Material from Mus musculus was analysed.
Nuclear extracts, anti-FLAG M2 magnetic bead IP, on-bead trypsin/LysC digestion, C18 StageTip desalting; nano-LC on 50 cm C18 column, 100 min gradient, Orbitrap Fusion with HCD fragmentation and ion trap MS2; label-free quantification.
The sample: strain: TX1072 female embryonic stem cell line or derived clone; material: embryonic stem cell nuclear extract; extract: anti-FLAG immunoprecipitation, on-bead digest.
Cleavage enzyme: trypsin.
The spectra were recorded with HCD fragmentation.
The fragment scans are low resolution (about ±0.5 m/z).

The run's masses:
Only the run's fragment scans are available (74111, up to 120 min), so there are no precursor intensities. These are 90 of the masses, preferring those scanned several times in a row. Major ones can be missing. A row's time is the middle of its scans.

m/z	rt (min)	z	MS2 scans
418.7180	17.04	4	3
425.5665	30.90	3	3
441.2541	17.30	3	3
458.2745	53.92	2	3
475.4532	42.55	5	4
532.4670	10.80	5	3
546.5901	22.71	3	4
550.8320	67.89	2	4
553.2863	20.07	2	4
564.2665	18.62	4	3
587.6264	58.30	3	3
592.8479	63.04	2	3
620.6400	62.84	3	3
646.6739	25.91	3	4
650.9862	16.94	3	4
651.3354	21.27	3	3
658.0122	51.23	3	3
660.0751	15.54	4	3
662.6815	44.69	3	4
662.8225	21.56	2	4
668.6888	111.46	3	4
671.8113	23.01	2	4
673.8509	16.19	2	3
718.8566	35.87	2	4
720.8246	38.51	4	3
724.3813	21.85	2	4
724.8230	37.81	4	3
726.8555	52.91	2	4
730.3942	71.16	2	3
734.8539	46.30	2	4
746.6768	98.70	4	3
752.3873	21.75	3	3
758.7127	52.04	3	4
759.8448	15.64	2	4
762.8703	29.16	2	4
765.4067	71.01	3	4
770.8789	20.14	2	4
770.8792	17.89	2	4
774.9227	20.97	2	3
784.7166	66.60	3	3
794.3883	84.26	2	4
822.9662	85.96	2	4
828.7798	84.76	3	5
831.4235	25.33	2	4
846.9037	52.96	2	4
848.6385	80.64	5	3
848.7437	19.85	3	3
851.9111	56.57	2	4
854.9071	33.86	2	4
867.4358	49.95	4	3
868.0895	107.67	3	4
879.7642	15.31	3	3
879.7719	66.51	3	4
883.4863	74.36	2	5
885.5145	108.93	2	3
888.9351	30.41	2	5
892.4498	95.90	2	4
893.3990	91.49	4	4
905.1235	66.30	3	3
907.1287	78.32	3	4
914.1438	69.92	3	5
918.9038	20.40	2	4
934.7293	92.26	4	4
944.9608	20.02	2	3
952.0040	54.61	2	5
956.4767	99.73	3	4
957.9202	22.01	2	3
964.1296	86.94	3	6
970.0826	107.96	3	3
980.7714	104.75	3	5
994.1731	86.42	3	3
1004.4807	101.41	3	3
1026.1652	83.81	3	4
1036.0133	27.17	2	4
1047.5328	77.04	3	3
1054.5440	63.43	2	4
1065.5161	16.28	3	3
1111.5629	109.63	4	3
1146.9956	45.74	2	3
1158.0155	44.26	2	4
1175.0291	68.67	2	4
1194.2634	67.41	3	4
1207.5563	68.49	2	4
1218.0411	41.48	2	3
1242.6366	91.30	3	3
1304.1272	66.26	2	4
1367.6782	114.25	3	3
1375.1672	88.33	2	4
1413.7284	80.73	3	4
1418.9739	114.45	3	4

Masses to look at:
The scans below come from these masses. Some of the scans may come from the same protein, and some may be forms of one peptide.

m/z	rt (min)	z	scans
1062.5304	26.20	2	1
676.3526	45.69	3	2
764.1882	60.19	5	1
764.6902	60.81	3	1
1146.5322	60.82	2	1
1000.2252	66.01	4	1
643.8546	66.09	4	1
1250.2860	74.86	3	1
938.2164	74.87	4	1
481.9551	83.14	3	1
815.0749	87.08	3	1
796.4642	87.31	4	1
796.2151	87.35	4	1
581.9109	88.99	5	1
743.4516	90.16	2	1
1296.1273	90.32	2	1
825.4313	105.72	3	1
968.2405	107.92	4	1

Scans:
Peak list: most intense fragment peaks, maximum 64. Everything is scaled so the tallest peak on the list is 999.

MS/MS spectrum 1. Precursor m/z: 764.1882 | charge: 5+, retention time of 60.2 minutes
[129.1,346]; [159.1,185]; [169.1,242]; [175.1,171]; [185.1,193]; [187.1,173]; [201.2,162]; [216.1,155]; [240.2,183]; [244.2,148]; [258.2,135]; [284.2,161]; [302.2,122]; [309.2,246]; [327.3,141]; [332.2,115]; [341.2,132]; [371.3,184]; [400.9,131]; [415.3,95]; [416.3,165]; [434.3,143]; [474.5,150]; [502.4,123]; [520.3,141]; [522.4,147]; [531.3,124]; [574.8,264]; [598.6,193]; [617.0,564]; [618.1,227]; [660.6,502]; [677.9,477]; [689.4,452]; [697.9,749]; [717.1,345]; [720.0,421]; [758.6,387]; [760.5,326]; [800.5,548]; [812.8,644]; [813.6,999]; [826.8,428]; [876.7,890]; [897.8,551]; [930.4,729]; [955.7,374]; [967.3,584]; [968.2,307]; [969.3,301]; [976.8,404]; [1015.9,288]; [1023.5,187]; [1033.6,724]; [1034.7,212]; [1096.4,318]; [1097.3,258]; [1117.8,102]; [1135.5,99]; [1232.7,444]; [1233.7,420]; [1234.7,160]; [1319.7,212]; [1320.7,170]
Proposed peptide: MSKSPAPMHGGNSSSPAPAASITSMLSPSFTPTSVIRK at M+2 (confidence 85%)
Protein: Eukaryotic translation initiation factor 4E transporter (Eif4enif1, Q9EST3)
What each peak is: y16 2+ at 876.7, b17 2+ at 812.8, b9 or b21-H2O 2+ at 967.3, y11 2+ at 617.0, y7 at 800.5, y12 2+ at 660.6, y11 at 1232.7, y11 M+1 at 1233.7, y18 2+ at 976.8, y1-H2O at 129.1, y13 2+ at 717.1, prec-H2O 5+ at 760.5, y21 2+ at 1096.4, y12 at 1319.7, b12 2+ or b19 3+ at 598.6, b22-H2O 2+ at 1023.5, y12 M+1 at 1320.7, y3 at 416.3, b2-H2O at 201.2, b4 at 434.3, y4 2+ at 258.2, y7 2+ at 400.9, b5 at 531.3, y10 at 1135.5

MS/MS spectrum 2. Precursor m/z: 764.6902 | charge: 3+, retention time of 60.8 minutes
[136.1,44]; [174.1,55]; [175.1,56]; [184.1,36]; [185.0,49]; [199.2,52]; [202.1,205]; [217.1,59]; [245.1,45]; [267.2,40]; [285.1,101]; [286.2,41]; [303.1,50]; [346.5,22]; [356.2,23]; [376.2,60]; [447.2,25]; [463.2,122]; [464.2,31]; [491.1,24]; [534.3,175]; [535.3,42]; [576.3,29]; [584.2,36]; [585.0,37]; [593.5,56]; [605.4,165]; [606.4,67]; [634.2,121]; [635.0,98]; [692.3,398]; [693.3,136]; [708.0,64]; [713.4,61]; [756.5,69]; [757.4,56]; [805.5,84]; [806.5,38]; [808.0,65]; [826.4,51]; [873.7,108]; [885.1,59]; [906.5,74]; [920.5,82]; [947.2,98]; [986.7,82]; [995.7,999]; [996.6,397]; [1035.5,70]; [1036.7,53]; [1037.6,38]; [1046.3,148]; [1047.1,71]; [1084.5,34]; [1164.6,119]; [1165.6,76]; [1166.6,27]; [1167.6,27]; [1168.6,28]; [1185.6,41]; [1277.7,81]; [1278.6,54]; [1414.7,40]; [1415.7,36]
Proposed peptide: NSTPFMAEHLEETLSAASSNR (confidence 99%)
Protein: Eukaryotic translation initiation factor 4E transporter (Eif4enif1, Q9EST3)
What each peak is: y18 2+ at 995.7, y7 at 692.3, b2 at 202.1, y5 at 534.3, y6 at 605.4, y19 2+ at 1046.3, y7 M+1 at 693.3, y4 at 463.2, y11 at 1164.6, y16 2+ at 873.7, b3-H2O at 285.1, y17 2+ at 947.2, y8 at 805.5, y18-H2O 2+ at 986.7, y12 at 1277.7, y11 M+1 at 1165.6, y9 at 906.5, y10 at 1035.5, y6 M+1 at 606.4, y15 2+ at 808.0, y13 2+ at 708.0, y3 at 376.2, y1 at 175.1, a2 at 174.1, y12 M+1 at 1278.6, y10 M+1 at 1036.7, b3 at 303.1, b2-NH3 at 185.0, y5 M+1 at 535.3, y13 at 1414.7, y8 M+1 at 806.5, y13 M+1 at 1415.7, b2-H2O at 184.1, y4 M+1 at 464.2

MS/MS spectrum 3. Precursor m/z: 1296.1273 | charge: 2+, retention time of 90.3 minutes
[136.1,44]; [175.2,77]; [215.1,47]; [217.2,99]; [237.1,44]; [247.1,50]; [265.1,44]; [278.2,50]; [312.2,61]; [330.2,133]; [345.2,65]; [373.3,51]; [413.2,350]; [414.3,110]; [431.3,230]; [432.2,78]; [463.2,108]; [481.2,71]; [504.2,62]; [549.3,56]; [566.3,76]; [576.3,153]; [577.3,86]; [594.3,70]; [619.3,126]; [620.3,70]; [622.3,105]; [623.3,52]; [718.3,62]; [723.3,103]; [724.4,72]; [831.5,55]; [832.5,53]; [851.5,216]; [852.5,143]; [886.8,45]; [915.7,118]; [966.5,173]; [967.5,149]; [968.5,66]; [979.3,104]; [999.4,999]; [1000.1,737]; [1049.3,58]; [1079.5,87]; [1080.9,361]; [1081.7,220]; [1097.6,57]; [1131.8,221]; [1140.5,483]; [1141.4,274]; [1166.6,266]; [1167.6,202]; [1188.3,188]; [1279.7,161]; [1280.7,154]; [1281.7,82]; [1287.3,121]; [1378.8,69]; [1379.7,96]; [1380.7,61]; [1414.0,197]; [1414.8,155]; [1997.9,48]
Proposed peptide: TDITYPAGFMDVISIDKTGEN(deam)FR (confidence 45%)
Protein: Small ribosomal subunit protein eS4 (Rps4x, P62702), if the peptide is right
What each peak is: y18 2+ at 999.4, y19 2+ at 1080.9, b4-H2O at 413.2, b4 at 431.3, y20 2+ at 1131.8, y10 at 1167.6, y21 2+ at 1188.3, b9 at 966.5, y11 at 1280.7, b5-H2O at 576.3, y8 at 967.5, y7 at 852.5, b3 at 330.2, prec-H2O 2+ at 1287.3, y16 2+ at 915.7, b4-H2O M+1 at 414.3, b2 at 217.2, y12 at 1379.7, b10-H2O at 1079.5, y11 M+1 at 1281.7, b4 M+1 at 432.2, y1 at 175.2, y6 at 724.4, b5 at 594.3, y8 M+1 at 968.5, y12 M+1 at 1380.7, b3-H2O at 312.2, b10 at 1097.6, y4-NH3 at 549.3, y5 at 623.3, imm Y at 136.1

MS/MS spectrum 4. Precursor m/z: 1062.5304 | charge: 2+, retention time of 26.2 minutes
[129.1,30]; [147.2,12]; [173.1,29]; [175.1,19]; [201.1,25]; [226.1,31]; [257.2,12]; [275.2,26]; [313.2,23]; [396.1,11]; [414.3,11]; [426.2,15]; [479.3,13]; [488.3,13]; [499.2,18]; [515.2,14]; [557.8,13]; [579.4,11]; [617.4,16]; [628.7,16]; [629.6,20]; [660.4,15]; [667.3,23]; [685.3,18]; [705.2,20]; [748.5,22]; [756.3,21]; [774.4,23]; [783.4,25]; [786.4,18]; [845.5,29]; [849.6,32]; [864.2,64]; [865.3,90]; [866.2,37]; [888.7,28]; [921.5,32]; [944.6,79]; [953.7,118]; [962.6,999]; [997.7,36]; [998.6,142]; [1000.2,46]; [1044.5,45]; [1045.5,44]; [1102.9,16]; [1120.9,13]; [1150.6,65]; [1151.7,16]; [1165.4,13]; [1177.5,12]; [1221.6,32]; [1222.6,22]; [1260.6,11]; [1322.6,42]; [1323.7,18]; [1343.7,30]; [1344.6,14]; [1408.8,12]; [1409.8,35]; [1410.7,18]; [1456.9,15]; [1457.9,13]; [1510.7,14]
Proposed peptide: TVPGASTTSTAATETMENVKK (confidence 99%)
Protein: TATA-box binding protein associated factor 4 (Taf4, E9QAP7)
What each peak is: y19 2+ at 962.6, y19-H2O 2+ at 953.7, y10 at 1150.6, b12 at 1045.5, y12 at 1322.6, y13 at 1409.8, y11 at 1221.6, y7 at 849.6, y1-H2O at 129.1, a2 at 173.1, y2 at 275.2, b2 at 201.1, a9 at 774.4, y6 at 748.5, y11 M+1 at 1222.6, y14 2+ at 756.3, y13 M+1 at 1410.7, y12 M+1 at 1323.7, y10 M+1 at 1151.7, y5 at 617.4, y4 at 488.3, y1 at 147.2

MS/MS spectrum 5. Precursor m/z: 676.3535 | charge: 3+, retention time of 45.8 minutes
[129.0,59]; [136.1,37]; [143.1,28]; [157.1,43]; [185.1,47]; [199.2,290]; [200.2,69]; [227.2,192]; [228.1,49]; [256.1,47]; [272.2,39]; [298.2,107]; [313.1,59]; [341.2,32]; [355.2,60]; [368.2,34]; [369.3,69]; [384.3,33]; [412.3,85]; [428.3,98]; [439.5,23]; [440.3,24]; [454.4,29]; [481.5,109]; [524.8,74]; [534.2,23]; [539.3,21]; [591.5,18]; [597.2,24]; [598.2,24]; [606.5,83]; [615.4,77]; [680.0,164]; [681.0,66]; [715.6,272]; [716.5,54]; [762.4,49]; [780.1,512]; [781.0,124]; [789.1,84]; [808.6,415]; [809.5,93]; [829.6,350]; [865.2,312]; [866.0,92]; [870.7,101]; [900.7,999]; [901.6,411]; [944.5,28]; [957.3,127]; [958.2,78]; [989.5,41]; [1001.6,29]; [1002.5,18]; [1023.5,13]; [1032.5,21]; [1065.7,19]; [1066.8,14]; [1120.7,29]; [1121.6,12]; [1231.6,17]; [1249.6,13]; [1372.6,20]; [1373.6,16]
Proposed peptide: LLAAVEAFYSPPSHDRPR at M+1 (confidence 90%)
Protein: Calcium homeostasis endoplasmic reticulum protein (Cherp, Q8CGZ0)
What each peak is: y16 2+ at 900.7, y13 2+ at 780.1, y14 2+ at 829.6, y15 2+ at 865.2, a2 at 199.2, y12 2+ at 715.6, b2 at 227.2, y11 2+ at 680.0, y17 2+ at 957.3, b3 at 298.2, y3 at 428.3, y10 2+ at 606.5, b4 at 369.3, y1-H2O at 157.1, y2 at 272.2, imm Y at 136.1, y6 2+ at 384.3, y8-NH3 at 944.5, a5 at 440.3, b10 at 1065.7, b10 M+1 at 1066.8

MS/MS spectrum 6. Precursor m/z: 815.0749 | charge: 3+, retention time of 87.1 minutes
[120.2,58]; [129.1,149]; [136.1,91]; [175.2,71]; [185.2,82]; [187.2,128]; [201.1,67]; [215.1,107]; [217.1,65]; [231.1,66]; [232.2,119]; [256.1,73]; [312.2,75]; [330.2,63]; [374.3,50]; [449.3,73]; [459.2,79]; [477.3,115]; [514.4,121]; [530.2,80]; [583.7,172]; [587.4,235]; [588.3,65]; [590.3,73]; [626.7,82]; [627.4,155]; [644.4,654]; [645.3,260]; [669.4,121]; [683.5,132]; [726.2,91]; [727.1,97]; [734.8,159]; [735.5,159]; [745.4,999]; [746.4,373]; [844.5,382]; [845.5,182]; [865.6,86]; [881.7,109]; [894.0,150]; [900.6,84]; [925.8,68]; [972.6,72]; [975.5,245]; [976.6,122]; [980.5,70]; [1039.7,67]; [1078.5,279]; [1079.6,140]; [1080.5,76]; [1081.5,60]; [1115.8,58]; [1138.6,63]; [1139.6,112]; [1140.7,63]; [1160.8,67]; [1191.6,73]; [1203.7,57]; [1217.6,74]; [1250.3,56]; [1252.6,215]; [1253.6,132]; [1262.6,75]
Proposed peptide: ITDFIKFDTGNLCMVTGGANLGR (confidence 99%)
Protein: Small ribosomal subunit protein eS4 (Rps4x, P62702)
What each peak is: y8 at 745.4, y7 at 644.4, y9 at 844.5, y8 M+1 at 746.4, y11 at 1078.5, y7 M+1 at 645.3, y10 at 975.5, y6 at 587.4, b11 at 1252.6, y9 M+1 at 845.5, b13 2+ at 734.8, y11 M+1 at 1079.6, b12 2+ at 683.5, b11 M+1 at 1253.6, a2 at 187.2, y10 M+1 at 976.6, y2 at 232.2, b4 at 477.3, b2 at 215.1, b7 at 865.6, b16 2+ at 900.6, b11 2+ at 626.7, y5 at 530.2, b3-H2O at 312.2, a4 at 449.3, y12 at 1191.6, b5 at 590.3, y1 at 175.2, b8 at 980.5, y6 M+1 at 588.3, b10 at 1138.6, b3 at 330.2, imm F at 120.2

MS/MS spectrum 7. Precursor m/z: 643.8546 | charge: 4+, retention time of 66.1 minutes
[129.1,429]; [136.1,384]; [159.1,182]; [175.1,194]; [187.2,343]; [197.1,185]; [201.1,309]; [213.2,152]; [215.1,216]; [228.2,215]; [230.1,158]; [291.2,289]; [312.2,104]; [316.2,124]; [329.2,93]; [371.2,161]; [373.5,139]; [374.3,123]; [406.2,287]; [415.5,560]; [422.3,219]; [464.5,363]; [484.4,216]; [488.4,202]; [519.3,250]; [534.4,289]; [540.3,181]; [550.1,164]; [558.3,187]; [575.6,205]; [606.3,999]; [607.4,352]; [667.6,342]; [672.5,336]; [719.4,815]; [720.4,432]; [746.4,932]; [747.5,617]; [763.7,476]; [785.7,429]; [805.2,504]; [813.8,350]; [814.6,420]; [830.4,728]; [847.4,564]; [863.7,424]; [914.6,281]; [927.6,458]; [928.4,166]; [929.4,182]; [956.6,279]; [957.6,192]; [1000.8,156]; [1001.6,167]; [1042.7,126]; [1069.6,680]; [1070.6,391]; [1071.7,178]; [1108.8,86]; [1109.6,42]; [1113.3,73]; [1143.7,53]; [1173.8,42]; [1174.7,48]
Proposed peptide: TIRYPDPLIKVNDTVQISLDSGK (confidence 99%)
Protein: a variant or close relative of Small ribosomal subunit protein eS4 (Rps4x, P62702)
What each peak is: y6 at 606.3, b6 at 746.4, y7 at 719.4, b9 at 1069.6, y8 at 847.4, b13 2+ at 763.7, b16 2+ at 927.6, y7 M+1 at 720.4, y1-H2O at 129.1, b15 2+ at 863.7, b9 M+1 at 1070.6, imm Y at 136.1, y6 M+1 at 607.4, b14 2+ at 813.8, a2 at 187.2, y3 at 291.2, b4 at 534.4, y4 at 406.2, b8 at 956.6, y5 at 519.3, b7 2+ at 422.3, b2 at 215.1, b8 M+1 at 957.6, b2-H2O at 197.1, b3 at 371.2, b5 2+ at 316.2

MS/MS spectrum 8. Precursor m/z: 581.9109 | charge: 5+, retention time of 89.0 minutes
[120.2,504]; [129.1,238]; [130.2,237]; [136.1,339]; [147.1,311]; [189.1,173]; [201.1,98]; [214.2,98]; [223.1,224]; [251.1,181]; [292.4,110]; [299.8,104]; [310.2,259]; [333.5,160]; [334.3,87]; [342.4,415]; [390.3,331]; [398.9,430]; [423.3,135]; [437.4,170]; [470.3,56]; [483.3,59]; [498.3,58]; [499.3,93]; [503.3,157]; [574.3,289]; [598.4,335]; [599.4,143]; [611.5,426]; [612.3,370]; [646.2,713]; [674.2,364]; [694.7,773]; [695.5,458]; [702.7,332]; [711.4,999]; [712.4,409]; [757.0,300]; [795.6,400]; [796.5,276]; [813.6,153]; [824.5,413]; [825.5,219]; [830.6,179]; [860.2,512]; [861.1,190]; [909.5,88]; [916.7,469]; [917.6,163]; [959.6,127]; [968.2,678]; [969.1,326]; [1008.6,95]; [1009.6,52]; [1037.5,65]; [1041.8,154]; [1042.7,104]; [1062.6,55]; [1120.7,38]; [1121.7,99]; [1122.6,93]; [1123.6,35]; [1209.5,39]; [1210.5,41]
Proposed peptide: VNLRDLIFCLENERETSHSLLLYK (confidence 99%)
Protein: TATA-box binding protein associated factor 4 (Taf4, E9QAP7)
What each peak is: b6 at 711.4, y17 3+ at 694.7, y16 2+ at 968.2, y14 2+ at 860.2, imm F at 120.2, y15 2+ at 916.7, y15 3+ at 611.5, b7 at 824.5, b6 M+1 at 712.4, y13 2+ at 795.6, y11 2+ at 674.2, imm Y at 136.1, b5 at 598.4, y1 at 147.1, y2 at 310.2, y1-H2O at 129.1, b7 M+1 at 825.5, y7 2+ at 437.4, y17 2+ at 1041.8, b5 M+1 at 599.4, y3 at 423.3, b5 2+ at 299.8, b2 at 214.2, b4 at 483.3

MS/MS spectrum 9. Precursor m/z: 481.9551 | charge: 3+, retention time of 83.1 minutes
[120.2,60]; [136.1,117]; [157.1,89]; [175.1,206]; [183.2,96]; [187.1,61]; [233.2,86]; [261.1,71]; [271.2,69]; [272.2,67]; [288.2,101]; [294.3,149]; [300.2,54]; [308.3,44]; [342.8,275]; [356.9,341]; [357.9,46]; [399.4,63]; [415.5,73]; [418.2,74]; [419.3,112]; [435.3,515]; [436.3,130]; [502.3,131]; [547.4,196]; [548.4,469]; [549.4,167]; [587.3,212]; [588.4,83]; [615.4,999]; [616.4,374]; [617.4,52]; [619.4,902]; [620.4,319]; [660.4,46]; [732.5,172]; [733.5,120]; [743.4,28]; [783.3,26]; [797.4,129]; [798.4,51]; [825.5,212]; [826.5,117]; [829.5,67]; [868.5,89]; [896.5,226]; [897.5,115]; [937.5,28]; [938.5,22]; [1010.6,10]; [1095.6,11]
Proposed peptide: LRECLPLAIFLR (confidence 99%)
Protein: a variant or close relative of Small ribosomal subunit protein eS4 (Rps4x, P62702)
What each peak is: b5 at 615.4, y5 at 619.4, y3 at 435.3, y4 at 548.4, b5 M+1 at 616.4, b6 2+ at 356.9, y5 M+1 at 620.4, b8 at 896.5, b7 at 825.5, a5 at 587.3, y1 at 175.1, y6 at 732.5, y4 M+1 at 549.4, b4 at 502.3, y3 M+1 at 436.3, b7 M+1 at 826.5, b8 M+1 at 897.5, y2 at 288.2, y1-H2O at 157.1, y3-NH3 at 418.2, y7 2+ at 415.5, y2-NH3 at 271.2, y7 at 829.5, b3 at 399.4, imm F at 120.2, b5 2+ at 308.3

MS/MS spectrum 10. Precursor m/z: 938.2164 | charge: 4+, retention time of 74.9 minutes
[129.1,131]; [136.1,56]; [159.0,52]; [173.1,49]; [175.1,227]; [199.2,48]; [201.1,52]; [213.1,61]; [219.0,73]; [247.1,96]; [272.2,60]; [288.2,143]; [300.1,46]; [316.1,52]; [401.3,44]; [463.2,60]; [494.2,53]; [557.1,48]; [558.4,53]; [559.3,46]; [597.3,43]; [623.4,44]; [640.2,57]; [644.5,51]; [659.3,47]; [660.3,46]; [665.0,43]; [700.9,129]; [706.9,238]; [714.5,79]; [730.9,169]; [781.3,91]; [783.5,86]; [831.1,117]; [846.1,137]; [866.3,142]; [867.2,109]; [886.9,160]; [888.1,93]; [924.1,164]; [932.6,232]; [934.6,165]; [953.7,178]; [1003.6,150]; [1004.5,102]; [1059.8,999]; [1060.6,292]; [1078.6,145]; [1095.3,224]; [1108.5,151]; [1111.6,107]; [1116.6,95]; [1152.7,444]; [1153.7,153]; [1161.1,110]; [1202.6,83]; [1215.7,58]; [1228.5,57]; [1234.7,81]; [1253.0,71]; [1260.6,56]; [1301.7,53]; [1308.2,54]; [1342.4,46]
Proposed peptide: VFIEETGNLIETVDAPDSSATVPESDRATAAVGTGTK at M+1 (confidence 90%)
Protein: RNA polymerase II-associated protein 3 (Rpap3, Q9D706)
What each peak is: y22 2+ at 1059.8, y24 2+ at 1152.7, y22 3+ at 706.9, y23 2+ at 1095.3, y20 2+ at 953.7, b9 at 1003.6, y3-NH3 at 288.2, y18 2+ at 866.3, y1-H2O at 129.1, y17 2+ at 831.1, b9 M+1 at 1004.5, b2 at 247.1, b10 at 1116.6, y25 2+ at 1202.6, y13 at 1234.7, a2 at 219.0, y5 at 463.2, b11-NH3 at 1228.5, y27-H2O 2+ at 1308.2, b25 2+ at 1301.7

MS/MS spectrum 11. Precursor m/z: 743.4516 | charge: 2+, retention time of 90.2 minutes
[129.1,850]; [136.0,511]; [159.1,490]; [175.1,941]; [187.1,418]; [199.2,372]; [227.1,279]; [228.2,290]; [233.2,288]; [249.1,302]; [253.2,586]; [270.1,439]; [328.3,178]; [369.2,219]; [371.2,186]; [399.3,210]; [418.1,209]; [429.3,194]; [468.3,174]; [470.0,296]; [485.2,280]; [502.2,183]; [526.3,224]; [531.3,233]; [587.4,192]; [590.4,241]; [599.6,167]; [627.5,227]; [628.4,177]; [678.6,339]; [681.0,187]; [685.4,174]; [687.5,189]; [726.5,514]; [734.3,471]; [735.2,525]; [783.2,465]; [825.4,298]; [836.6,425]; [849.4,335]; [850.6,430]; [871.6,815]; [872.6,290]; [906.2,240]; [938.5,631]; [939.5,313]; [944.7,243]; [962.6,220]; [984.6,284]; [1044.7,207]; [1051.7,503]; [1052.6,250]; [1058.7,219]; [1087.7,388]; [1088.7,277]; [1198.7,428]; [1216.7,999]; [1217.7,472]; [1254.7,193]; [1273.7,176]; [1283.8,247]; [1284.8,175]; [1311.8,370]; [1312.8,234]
Proposed peptide: LRECLPLIIFLR (confidence 99%)
Protein: Small ribosomal subunit protein eS4 (Rps4x, P62702)
What each peak is: y10 at 1216.7, y1 at 175.1, y7 at 871.6, b8 at 938.5, b2-NH3 at 253.2, b9 at 1051.7, y10 M+1 at 1217.7, prec-H2O 2+ at 734.3, b2 at 270.1, b10 at 1198.7, y9 at 1087.7, b11 at 1311.8, b8 M+1 at 939.5, b7 at 825.4, b8 2+ at 470.0, y7 M+1 at 872.6, y8 at 984.6, b4-NH3 at 485.2, y9 M+1 at 1088.7, b9 M+1 at 1052.6, a11 at 1283.8, b11 M+1 at 1312.8, y4-NH3 at 531.3, b9 2+ at 526.3, b3 at 399.3, a5 at 587.4, a3 at 371.2, b4 at 502.2

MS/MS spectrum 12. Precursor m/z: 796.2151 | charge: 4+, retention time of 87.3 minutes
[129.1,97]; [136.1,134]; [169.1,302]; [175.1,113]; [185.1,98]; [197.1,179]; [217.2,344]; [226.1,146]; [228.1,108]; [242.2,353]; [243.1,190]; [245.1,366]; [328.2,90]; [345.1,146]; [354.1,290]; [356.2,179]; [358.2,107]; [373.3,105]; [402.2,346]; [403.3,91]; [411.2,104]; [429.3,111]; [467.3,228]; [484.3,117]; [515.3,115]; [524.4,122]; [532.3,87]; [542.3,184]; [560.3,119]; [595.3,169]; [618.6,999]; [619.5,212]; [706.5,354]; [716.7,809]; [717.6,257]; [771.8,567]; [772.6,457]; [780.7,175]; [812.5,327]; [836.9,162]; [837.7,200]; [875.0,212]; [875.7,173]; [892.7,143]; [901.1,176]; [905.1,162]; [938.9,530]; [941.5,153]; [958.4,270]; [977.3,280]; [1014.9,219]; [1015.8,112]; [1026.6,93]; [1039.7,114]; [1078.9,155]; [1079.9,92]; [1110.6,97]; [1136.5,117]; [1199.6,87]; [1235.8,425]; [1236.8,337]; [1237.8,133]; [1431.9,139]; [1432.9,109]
Proposed peptide: IMLTTPQQIQLNQLQPVPVVKPTVLPGTK (confidence 98%)
Protein: TATA-box binding protein associated factor 4 (Taf4, E9QAP7)
What each peak is: y12 2+ at 618.6, y14 2+ at 716.7, y12 at 1235.8, b2 at 245.1, y4 at 402.2, a2 at 217.2, y12 M+1 at 1236.8, y8 at 812.5, y18 2+ at 958.4, y19 2+ at 1014.9, y24 3+ at 875.0, b5-H2O at 542.3, y17 2+ at 901.1, y15 2+ at 780.7, y20 2+ at 1078.9, y14 at 1431.9, b5 at 560.3, b10-H2O at 1136.5, y5 at 515.3, y10 at 1039.7, y14 M+1 at 1432.9, b3 at 358.2, y1-H2O at 129.1, b9 at 1026.6, y4 M+1 at 403.3, y22 2+ at 1199.6, a5 at 532.3

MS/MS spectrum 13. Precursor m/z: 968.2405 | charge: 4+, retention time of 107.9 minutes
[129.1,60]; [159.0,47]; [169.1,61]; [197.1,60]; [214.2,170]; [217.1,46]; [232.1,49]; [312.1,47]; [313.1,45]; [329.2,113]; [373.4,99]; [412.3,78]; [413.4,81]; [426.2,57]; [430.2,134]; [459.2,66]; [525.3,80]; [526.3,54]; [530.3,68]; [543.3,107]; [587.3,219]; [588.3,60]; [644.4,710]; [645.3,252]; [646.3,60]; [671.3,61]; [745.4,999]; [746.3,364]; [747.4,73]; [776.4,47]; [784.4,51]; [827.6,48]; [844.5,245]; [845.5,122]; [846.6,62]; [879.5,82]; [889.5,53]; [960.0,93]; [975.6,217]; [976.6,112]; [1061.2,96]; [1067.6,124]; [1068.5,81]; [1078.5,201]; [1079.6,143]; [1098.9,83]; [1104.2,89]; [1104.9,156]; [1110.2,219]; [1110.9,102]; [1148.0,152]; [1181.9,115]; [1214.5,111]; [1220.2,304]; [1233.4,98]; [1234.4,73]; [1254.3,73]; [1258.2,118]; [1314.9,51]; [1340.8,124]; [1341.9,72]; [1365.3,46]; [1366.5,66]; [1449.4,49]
Relative to scan 6, the neutral mass is about 1426.73 Da heavier. The peaks in common include that scan's y2, y5, y6, y7, y8, y9, y10 and y11.
Proposed peptide: VNDTIQIDLETGKITDFIKFDTGNLCMVTGGANLGR (confidence 99%)
Protein: Small ribosomal subunit protein eS4 (Rps4x, P62702)
What each peak is: y8 at 745.4, y7 at 644.4, y8 M+1 at 746.3, y7 M+1 at 645.3, y9 at 844.5, y31 3+ at 1110.2, y6 at 587.3, y10 at 975.6, y11 at 1078.5, b2 at 214.2, y11 M+1 at 1079.6, b4 at 430.2, y30 3+ at 1067.6, y9 M+1 at 845.5, b3 at 329.2, y10 M+1 at 976.6, b5 at 543.3, y8 2+ at 373.4, b5-H2O at 525.3, b4-H2O at 412.3, y5 at 530.3, y4 at 459.2, b6 at 671.3, y6 M+1 at 588.3, b2-NH3 at 197.1, b7 at 784.4, y25 2+ at 1314.9, y2 at 232.1, y9-NH3 at 827.6, b3-NH3 at 312.1, y26 2+ at 1365.3

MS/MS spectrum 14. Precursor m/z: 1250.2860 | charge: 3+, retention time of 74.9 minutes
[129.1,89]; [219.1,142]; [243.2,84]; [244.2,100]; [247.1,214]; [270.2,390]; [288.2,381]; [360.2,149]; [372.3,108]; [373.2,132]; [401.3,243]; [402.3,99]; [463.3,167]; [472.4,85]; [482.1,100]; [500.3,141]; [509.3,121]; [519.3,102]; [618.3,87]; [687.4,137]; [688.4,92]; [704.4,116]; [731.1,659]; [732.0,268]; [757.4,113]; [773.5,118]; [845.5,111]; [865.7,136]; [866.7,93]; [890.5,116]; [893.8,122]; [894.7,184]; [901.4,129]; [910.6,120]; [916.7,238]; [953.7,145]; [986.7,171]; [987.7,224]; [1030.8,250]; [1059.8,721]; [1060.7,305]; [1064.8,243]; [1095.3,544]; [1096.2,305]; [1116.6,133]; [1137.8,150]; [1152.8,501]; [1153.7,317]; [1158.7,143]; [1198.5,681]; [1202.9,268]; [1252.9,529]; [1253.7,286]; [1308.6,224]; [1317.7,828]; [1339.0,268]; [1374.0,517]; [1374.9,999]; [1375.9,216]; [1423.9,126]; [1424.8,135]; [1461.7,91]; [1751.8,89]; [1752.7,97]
Proposed peptide: VFIEETGNLIETVDAPDSSATVPESDRATAAVGTGTK (confidence 90%)
Protein: RNA polymerase II-associated protein 3 (Rpap3, Q9D706)
What each peak is: y22 2+ at 1059.8, y23 2+ at 1095.3, y26 2+ at 1252.9, y28 2+ at 1374.0, y24 2+ at 1152.8, y3-NH3 at 288.2, b2 at 247.1, y5 at 463.3, b3 at 360.2, y20 2+ at 953.7, a2 at 219.1, y8-NH3 at 687.4, b10 at 1116.6, y8 at 704.4, b8 at 890.5, y35 2+ or b35 2+ at 1751.8, y1-H2O at 129.1, b5 at 618.3

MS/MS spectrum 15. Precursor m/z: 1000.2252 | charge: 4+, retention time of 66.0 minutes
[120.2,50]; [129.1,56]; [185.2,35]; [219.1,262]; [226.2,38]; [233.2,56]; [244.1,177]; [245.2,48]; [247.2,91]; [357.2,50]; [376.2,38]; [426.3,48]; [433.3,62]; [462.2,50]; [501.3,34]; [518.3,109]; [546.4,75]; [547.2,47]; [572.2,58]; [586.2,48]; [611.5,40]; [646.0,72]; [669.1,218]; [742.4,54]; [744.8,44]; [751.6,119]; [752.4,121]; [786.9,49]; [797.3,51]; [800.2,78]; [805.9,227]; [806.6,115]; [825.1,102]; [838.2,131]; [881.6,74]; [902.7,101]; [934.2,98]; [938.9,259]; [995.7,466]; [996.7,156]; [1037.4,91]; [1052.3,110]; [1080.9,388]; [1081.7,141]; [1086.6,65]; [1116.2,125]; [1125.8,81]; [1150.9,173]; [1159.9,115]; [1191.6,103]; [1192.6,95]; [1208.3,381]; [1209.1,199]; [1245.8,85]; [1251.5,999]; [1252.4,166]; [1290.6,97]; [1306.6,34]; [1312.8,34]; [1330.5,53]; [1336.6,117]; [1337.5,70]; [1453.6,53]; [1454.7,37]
Proposed peptide: VFPGFPHSQPEDEDPSAGLGEEGSSGSLSREENTILPK at M+1 (confidence 85%)
Protein: Myosin phosphatase Rho-interacting protein (Mprip, Q5SWZ5)
What each peak is: y21 2+ at 1080.9, y24 2+ at 1208.3, a2 at 219.1, y24 3+ at 805.9, y2 at 244.1, y16 2+ or y25-H2O 3+ at 838.2, y22 2+ at 1116.2, y23 2+ at 1159.9, y20 2+ at 1052.3, y17 2+ at 902.7, b2 at 247.2, y1-H2O at 129.1, imm F at 120.2, y3 at 357.2, y2-H2O at 226.2

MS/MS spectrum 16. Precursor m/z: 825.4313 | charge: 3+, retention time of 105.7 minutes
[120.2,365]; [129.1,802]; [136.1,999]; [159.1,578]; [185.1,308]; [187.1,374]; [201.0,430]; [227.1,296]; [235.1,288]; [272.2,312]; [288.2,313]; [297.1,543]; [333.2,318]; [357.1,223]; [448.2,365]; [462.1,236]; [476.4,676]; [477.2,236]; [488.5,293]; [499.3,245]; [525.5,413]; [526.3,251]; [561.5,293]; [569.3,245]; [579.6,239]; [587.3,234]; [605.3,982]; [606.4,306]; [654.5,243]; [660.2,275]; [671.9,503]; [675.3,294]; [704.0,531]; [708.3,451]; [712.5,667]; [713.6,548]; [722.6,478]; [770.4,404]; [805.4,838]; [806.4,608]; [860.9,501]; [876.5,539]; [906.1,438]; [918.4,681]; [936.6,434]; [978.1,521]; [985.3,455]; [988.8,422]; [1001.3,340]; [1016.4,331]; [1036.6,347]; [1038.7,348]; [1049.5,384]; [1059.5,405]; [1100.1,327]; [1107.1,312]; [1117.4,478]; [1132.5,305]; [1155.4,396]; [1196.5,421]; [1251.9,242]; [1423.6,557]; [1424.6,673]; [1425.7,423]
Proposed peptide: KLDDTIQHVYETLLSIPETMK (confidence 90%)
Protein: Sperm-associated antigen 5 (Spag5, Q7TME2)
What each peak is: imm Y at 136.1, y5 at 605.3, y7 at 805.4, y1-H2O at 129.1, y8 at 918.4, b8 2+ at 476.4, y12 at 1424.6, b11 2+ at 671.9, y19 2+ at 1117.4, b12 2+ at 722.6, y12 M+1 at 1425.7, y18 2+ at 1059.5, y5 M+1 at 606.4, y10 at 1132.5, y5-H2O at 587.3, b3 at 357.1

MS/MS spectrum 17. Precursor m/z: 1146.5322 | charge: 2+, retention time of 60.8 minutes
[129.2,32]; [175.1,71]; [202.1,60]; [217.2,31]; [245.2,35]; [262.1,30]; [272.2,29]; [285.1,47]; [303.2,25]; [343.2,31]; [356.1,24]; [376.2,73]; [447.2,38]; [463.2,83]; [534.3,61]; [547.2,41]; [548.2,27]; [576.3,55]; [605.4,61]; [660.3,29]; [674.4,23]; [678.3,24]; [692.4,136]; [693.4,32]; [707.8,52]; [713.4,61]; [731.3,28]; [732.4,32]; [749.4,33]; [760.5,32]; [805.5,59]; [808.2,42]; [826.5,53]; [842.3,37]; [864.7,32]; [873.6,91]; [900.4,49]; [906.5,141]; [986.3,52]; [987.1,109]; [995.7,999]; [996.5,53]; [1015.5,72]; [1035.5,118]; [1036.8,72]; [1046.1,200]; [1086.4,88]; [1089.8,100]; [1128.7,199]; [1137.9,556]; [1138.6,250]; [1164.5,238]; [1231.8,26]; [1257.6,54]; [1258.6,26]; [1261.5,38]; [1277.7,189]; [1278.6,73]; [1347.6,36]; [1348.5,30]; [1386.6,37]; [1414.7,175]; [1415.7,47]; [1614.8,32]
The same neutral mass as scan 2, at another charge and at about the same time. The peaks in common include that scan's y10, y11, y12, y13, y13 2+, y16 2+, y18 2+ and y19 2+.
Proposed peptide: NSTPFMAEHLEETLSAASSNR (confidence 99%)
Protein: Eukaryotic translation initiation factor 4E transporter (Eif4enif1, Q9EST3)
What each peak is: y18 2+ at 995.7, prec-H2O 2+ at 1137.9, y11 at 1164.5, y19 2+ at 1046.1, b10 at 1128.7, y12 at 1277.7, y13 at 1414.7, y9 at 906.5, y7 at 692.4, y10 at 1035.5, y20 2+ at 1089.8, y16 2+ at 873.6, y4 at 463.2, y12 M+1 at 1278.6, y3 at 376.2, b9 at 1015.5, y1 at 175.1, y6 at 605.4, y5 at 534.3, b2 at 202.1, y8 at 805.5, b11 at 1257.6, y13 2+ at 707.8, b3-H2O at 285.1, y13 M+1 at 1415.7, b5 at 547.2, b12 at 1386.6, b7 at 749.4, b7-NH3 at 732.4, y7 M+1 at 693.4, y15 at 1614.8, b6-H2O at 660.3, y2-NH3 at 272.2, b7-H2O at 731.3, b11 M+1 at 1258.6, b3 at 303.2, b6 at 678.3, y7-H2O at 674.4

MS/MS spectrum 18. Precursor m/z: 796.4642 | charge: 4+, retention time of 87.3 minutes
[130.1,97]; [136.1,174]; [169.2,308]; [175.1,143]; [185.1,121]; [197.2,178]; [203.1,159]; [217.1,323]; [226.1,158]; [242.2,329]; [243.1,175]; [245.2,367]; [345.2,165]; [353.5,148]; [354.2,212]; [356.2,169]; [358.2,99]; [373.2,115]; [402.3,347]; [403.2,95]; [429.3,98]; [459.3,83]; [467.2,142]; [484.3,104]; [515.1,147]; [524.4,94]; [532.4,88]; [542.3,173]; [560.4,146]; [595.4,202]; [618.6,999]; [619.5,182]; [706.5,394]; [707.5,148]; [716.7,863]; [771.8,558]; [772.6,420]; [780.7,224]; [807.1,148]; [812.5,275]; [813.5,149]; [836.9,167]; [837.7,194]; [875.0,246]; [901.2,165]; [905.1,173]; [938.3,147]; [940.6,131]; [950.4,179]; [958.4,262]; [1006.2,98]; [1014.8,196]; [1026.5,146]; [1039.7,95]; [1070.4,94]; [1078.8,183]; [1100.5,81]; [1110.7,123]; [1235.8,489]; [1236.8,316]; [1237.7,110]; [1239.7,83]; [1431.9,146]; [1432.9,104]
Proposed peptide: IMLTTPQQIQLNQLQPVPVVKPTVLPGTK at M+1 (confidence 80%)
Protein: TATA-box binding protein associated factor 4 (Taf4, E9QAP7), if the peptide is right
What each peak is: y12 2+ at 618.6, y14 2+ at 716.7, y12 at 1235.8, b2 at 245.2, y4 at 402.3, a2 at 217.1, y12 M+1 at 1236.8, y8 at 812.5, y18 2+ at 958.4, y24 3+ at 875.0, y15 2+ at 780.7, y19 2+ at 1014.8, y20 2+ at 1078.8, b5-H2O at 542.3, y17 2+ at 901.2, y8 M+1 at 813.5, b5 at 560.4, b9 at 1026.5, y14 at 1431.9, y9 at 940.6, y14 M+1 at 1432.9, b3 at 358.2, y1-NH3 at 130.1, y10 at 1039.7, y4 M+1 at 403.2, b4 at 459.3, a11 at 1239.7

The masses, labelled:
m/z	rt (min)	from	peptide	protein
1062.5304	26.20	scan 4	TVPGASTTSTAATETMENVKK	Taf4
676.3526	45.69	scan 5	LLAAVEAFYSPPSHDRPR at M+1	Cherp
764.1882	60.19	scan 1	MSKSPAPMHGGNSSSPAPAASITSMLSPSFTPTSVIRK at M+2	Eif4enif1
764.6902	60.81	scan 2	NSTPFMAEHLEETLSAASSNR	Eif4enif1
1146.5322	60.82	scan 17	NSTPFMAEHLEETLSAASSNR	Eif4enif1
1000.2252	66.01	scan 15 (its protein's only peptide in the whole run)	VFPGFPHSQPEDEDPSAGLGEEGSSGSLSREENTILPK at M+1	Mprip (rests on one peptide)
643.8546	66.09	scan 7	TIRYPDPLIKVNDTVQISLDSGK	a variant or close relative of Rps4x
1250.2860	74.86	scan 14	VFIEETGNLIETVDAPDSSATVPESDRATAAVGTGTK	Rpap3
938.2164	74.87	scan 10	VFIEETGNLIETVDAPDSSATVPESDRATAAVGTGTK at M+1	Rpap3
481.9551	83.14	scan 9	LRECLPLAIFLR	a variant or close relative of Rps4x
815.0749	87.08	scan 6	ITDFIKFDTGNLCMVTGGANLGR	Rps4x
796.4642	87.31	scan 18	IMLTTPQQIQLNQLQPVPVVKPTVLPGTK at M+1 (uncertain)	Taf4, if the peptide is right
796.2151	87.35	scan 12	IMLTTPQQIQLNQLQPVPVVKPTVLPGTK	Taf4
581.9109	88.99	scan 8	VNLRDLIFCLENERETSHSLLLYK	Taf4
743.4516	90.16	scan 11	LRECLPLIIFLR	Rps4x
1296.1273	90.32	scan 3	TDITYPAGFMDVISIDKTGEN(deam)FR (only a guess)	Rps4x, if the peptide is right
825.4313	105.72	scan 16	KLDDTIQHVYETLLSIPETMK	Spag5
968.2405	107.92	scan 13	VNDTIQIDLETGKITDFIKFDTGNLCMVTGGANLGR	Rps4x

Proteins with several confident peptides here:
- Scans 1, 2 and 17: 2 peptides of Eukaryotic translation initiation factor 4E transporter (Eif4enif1, Q9EST3). These scans cover residues 452-472 and 666-703 of its 983 residues.
- Scans 4, 8 and 12: 3 peptides of TATA-box binding protein associated factor 4 (Taf4, E9QAP7). These scans cover residues 533-553, 732-760 and 1015-1038 of its 1042 residues. Scan 18 may belong here too.
- Scans 6, 7, 9, 11 and 13: 5 peptides of Small ribosomal subunit protein eS4 (Rps4x, P62702) or of its close relatives. Scan 3 may belong here too.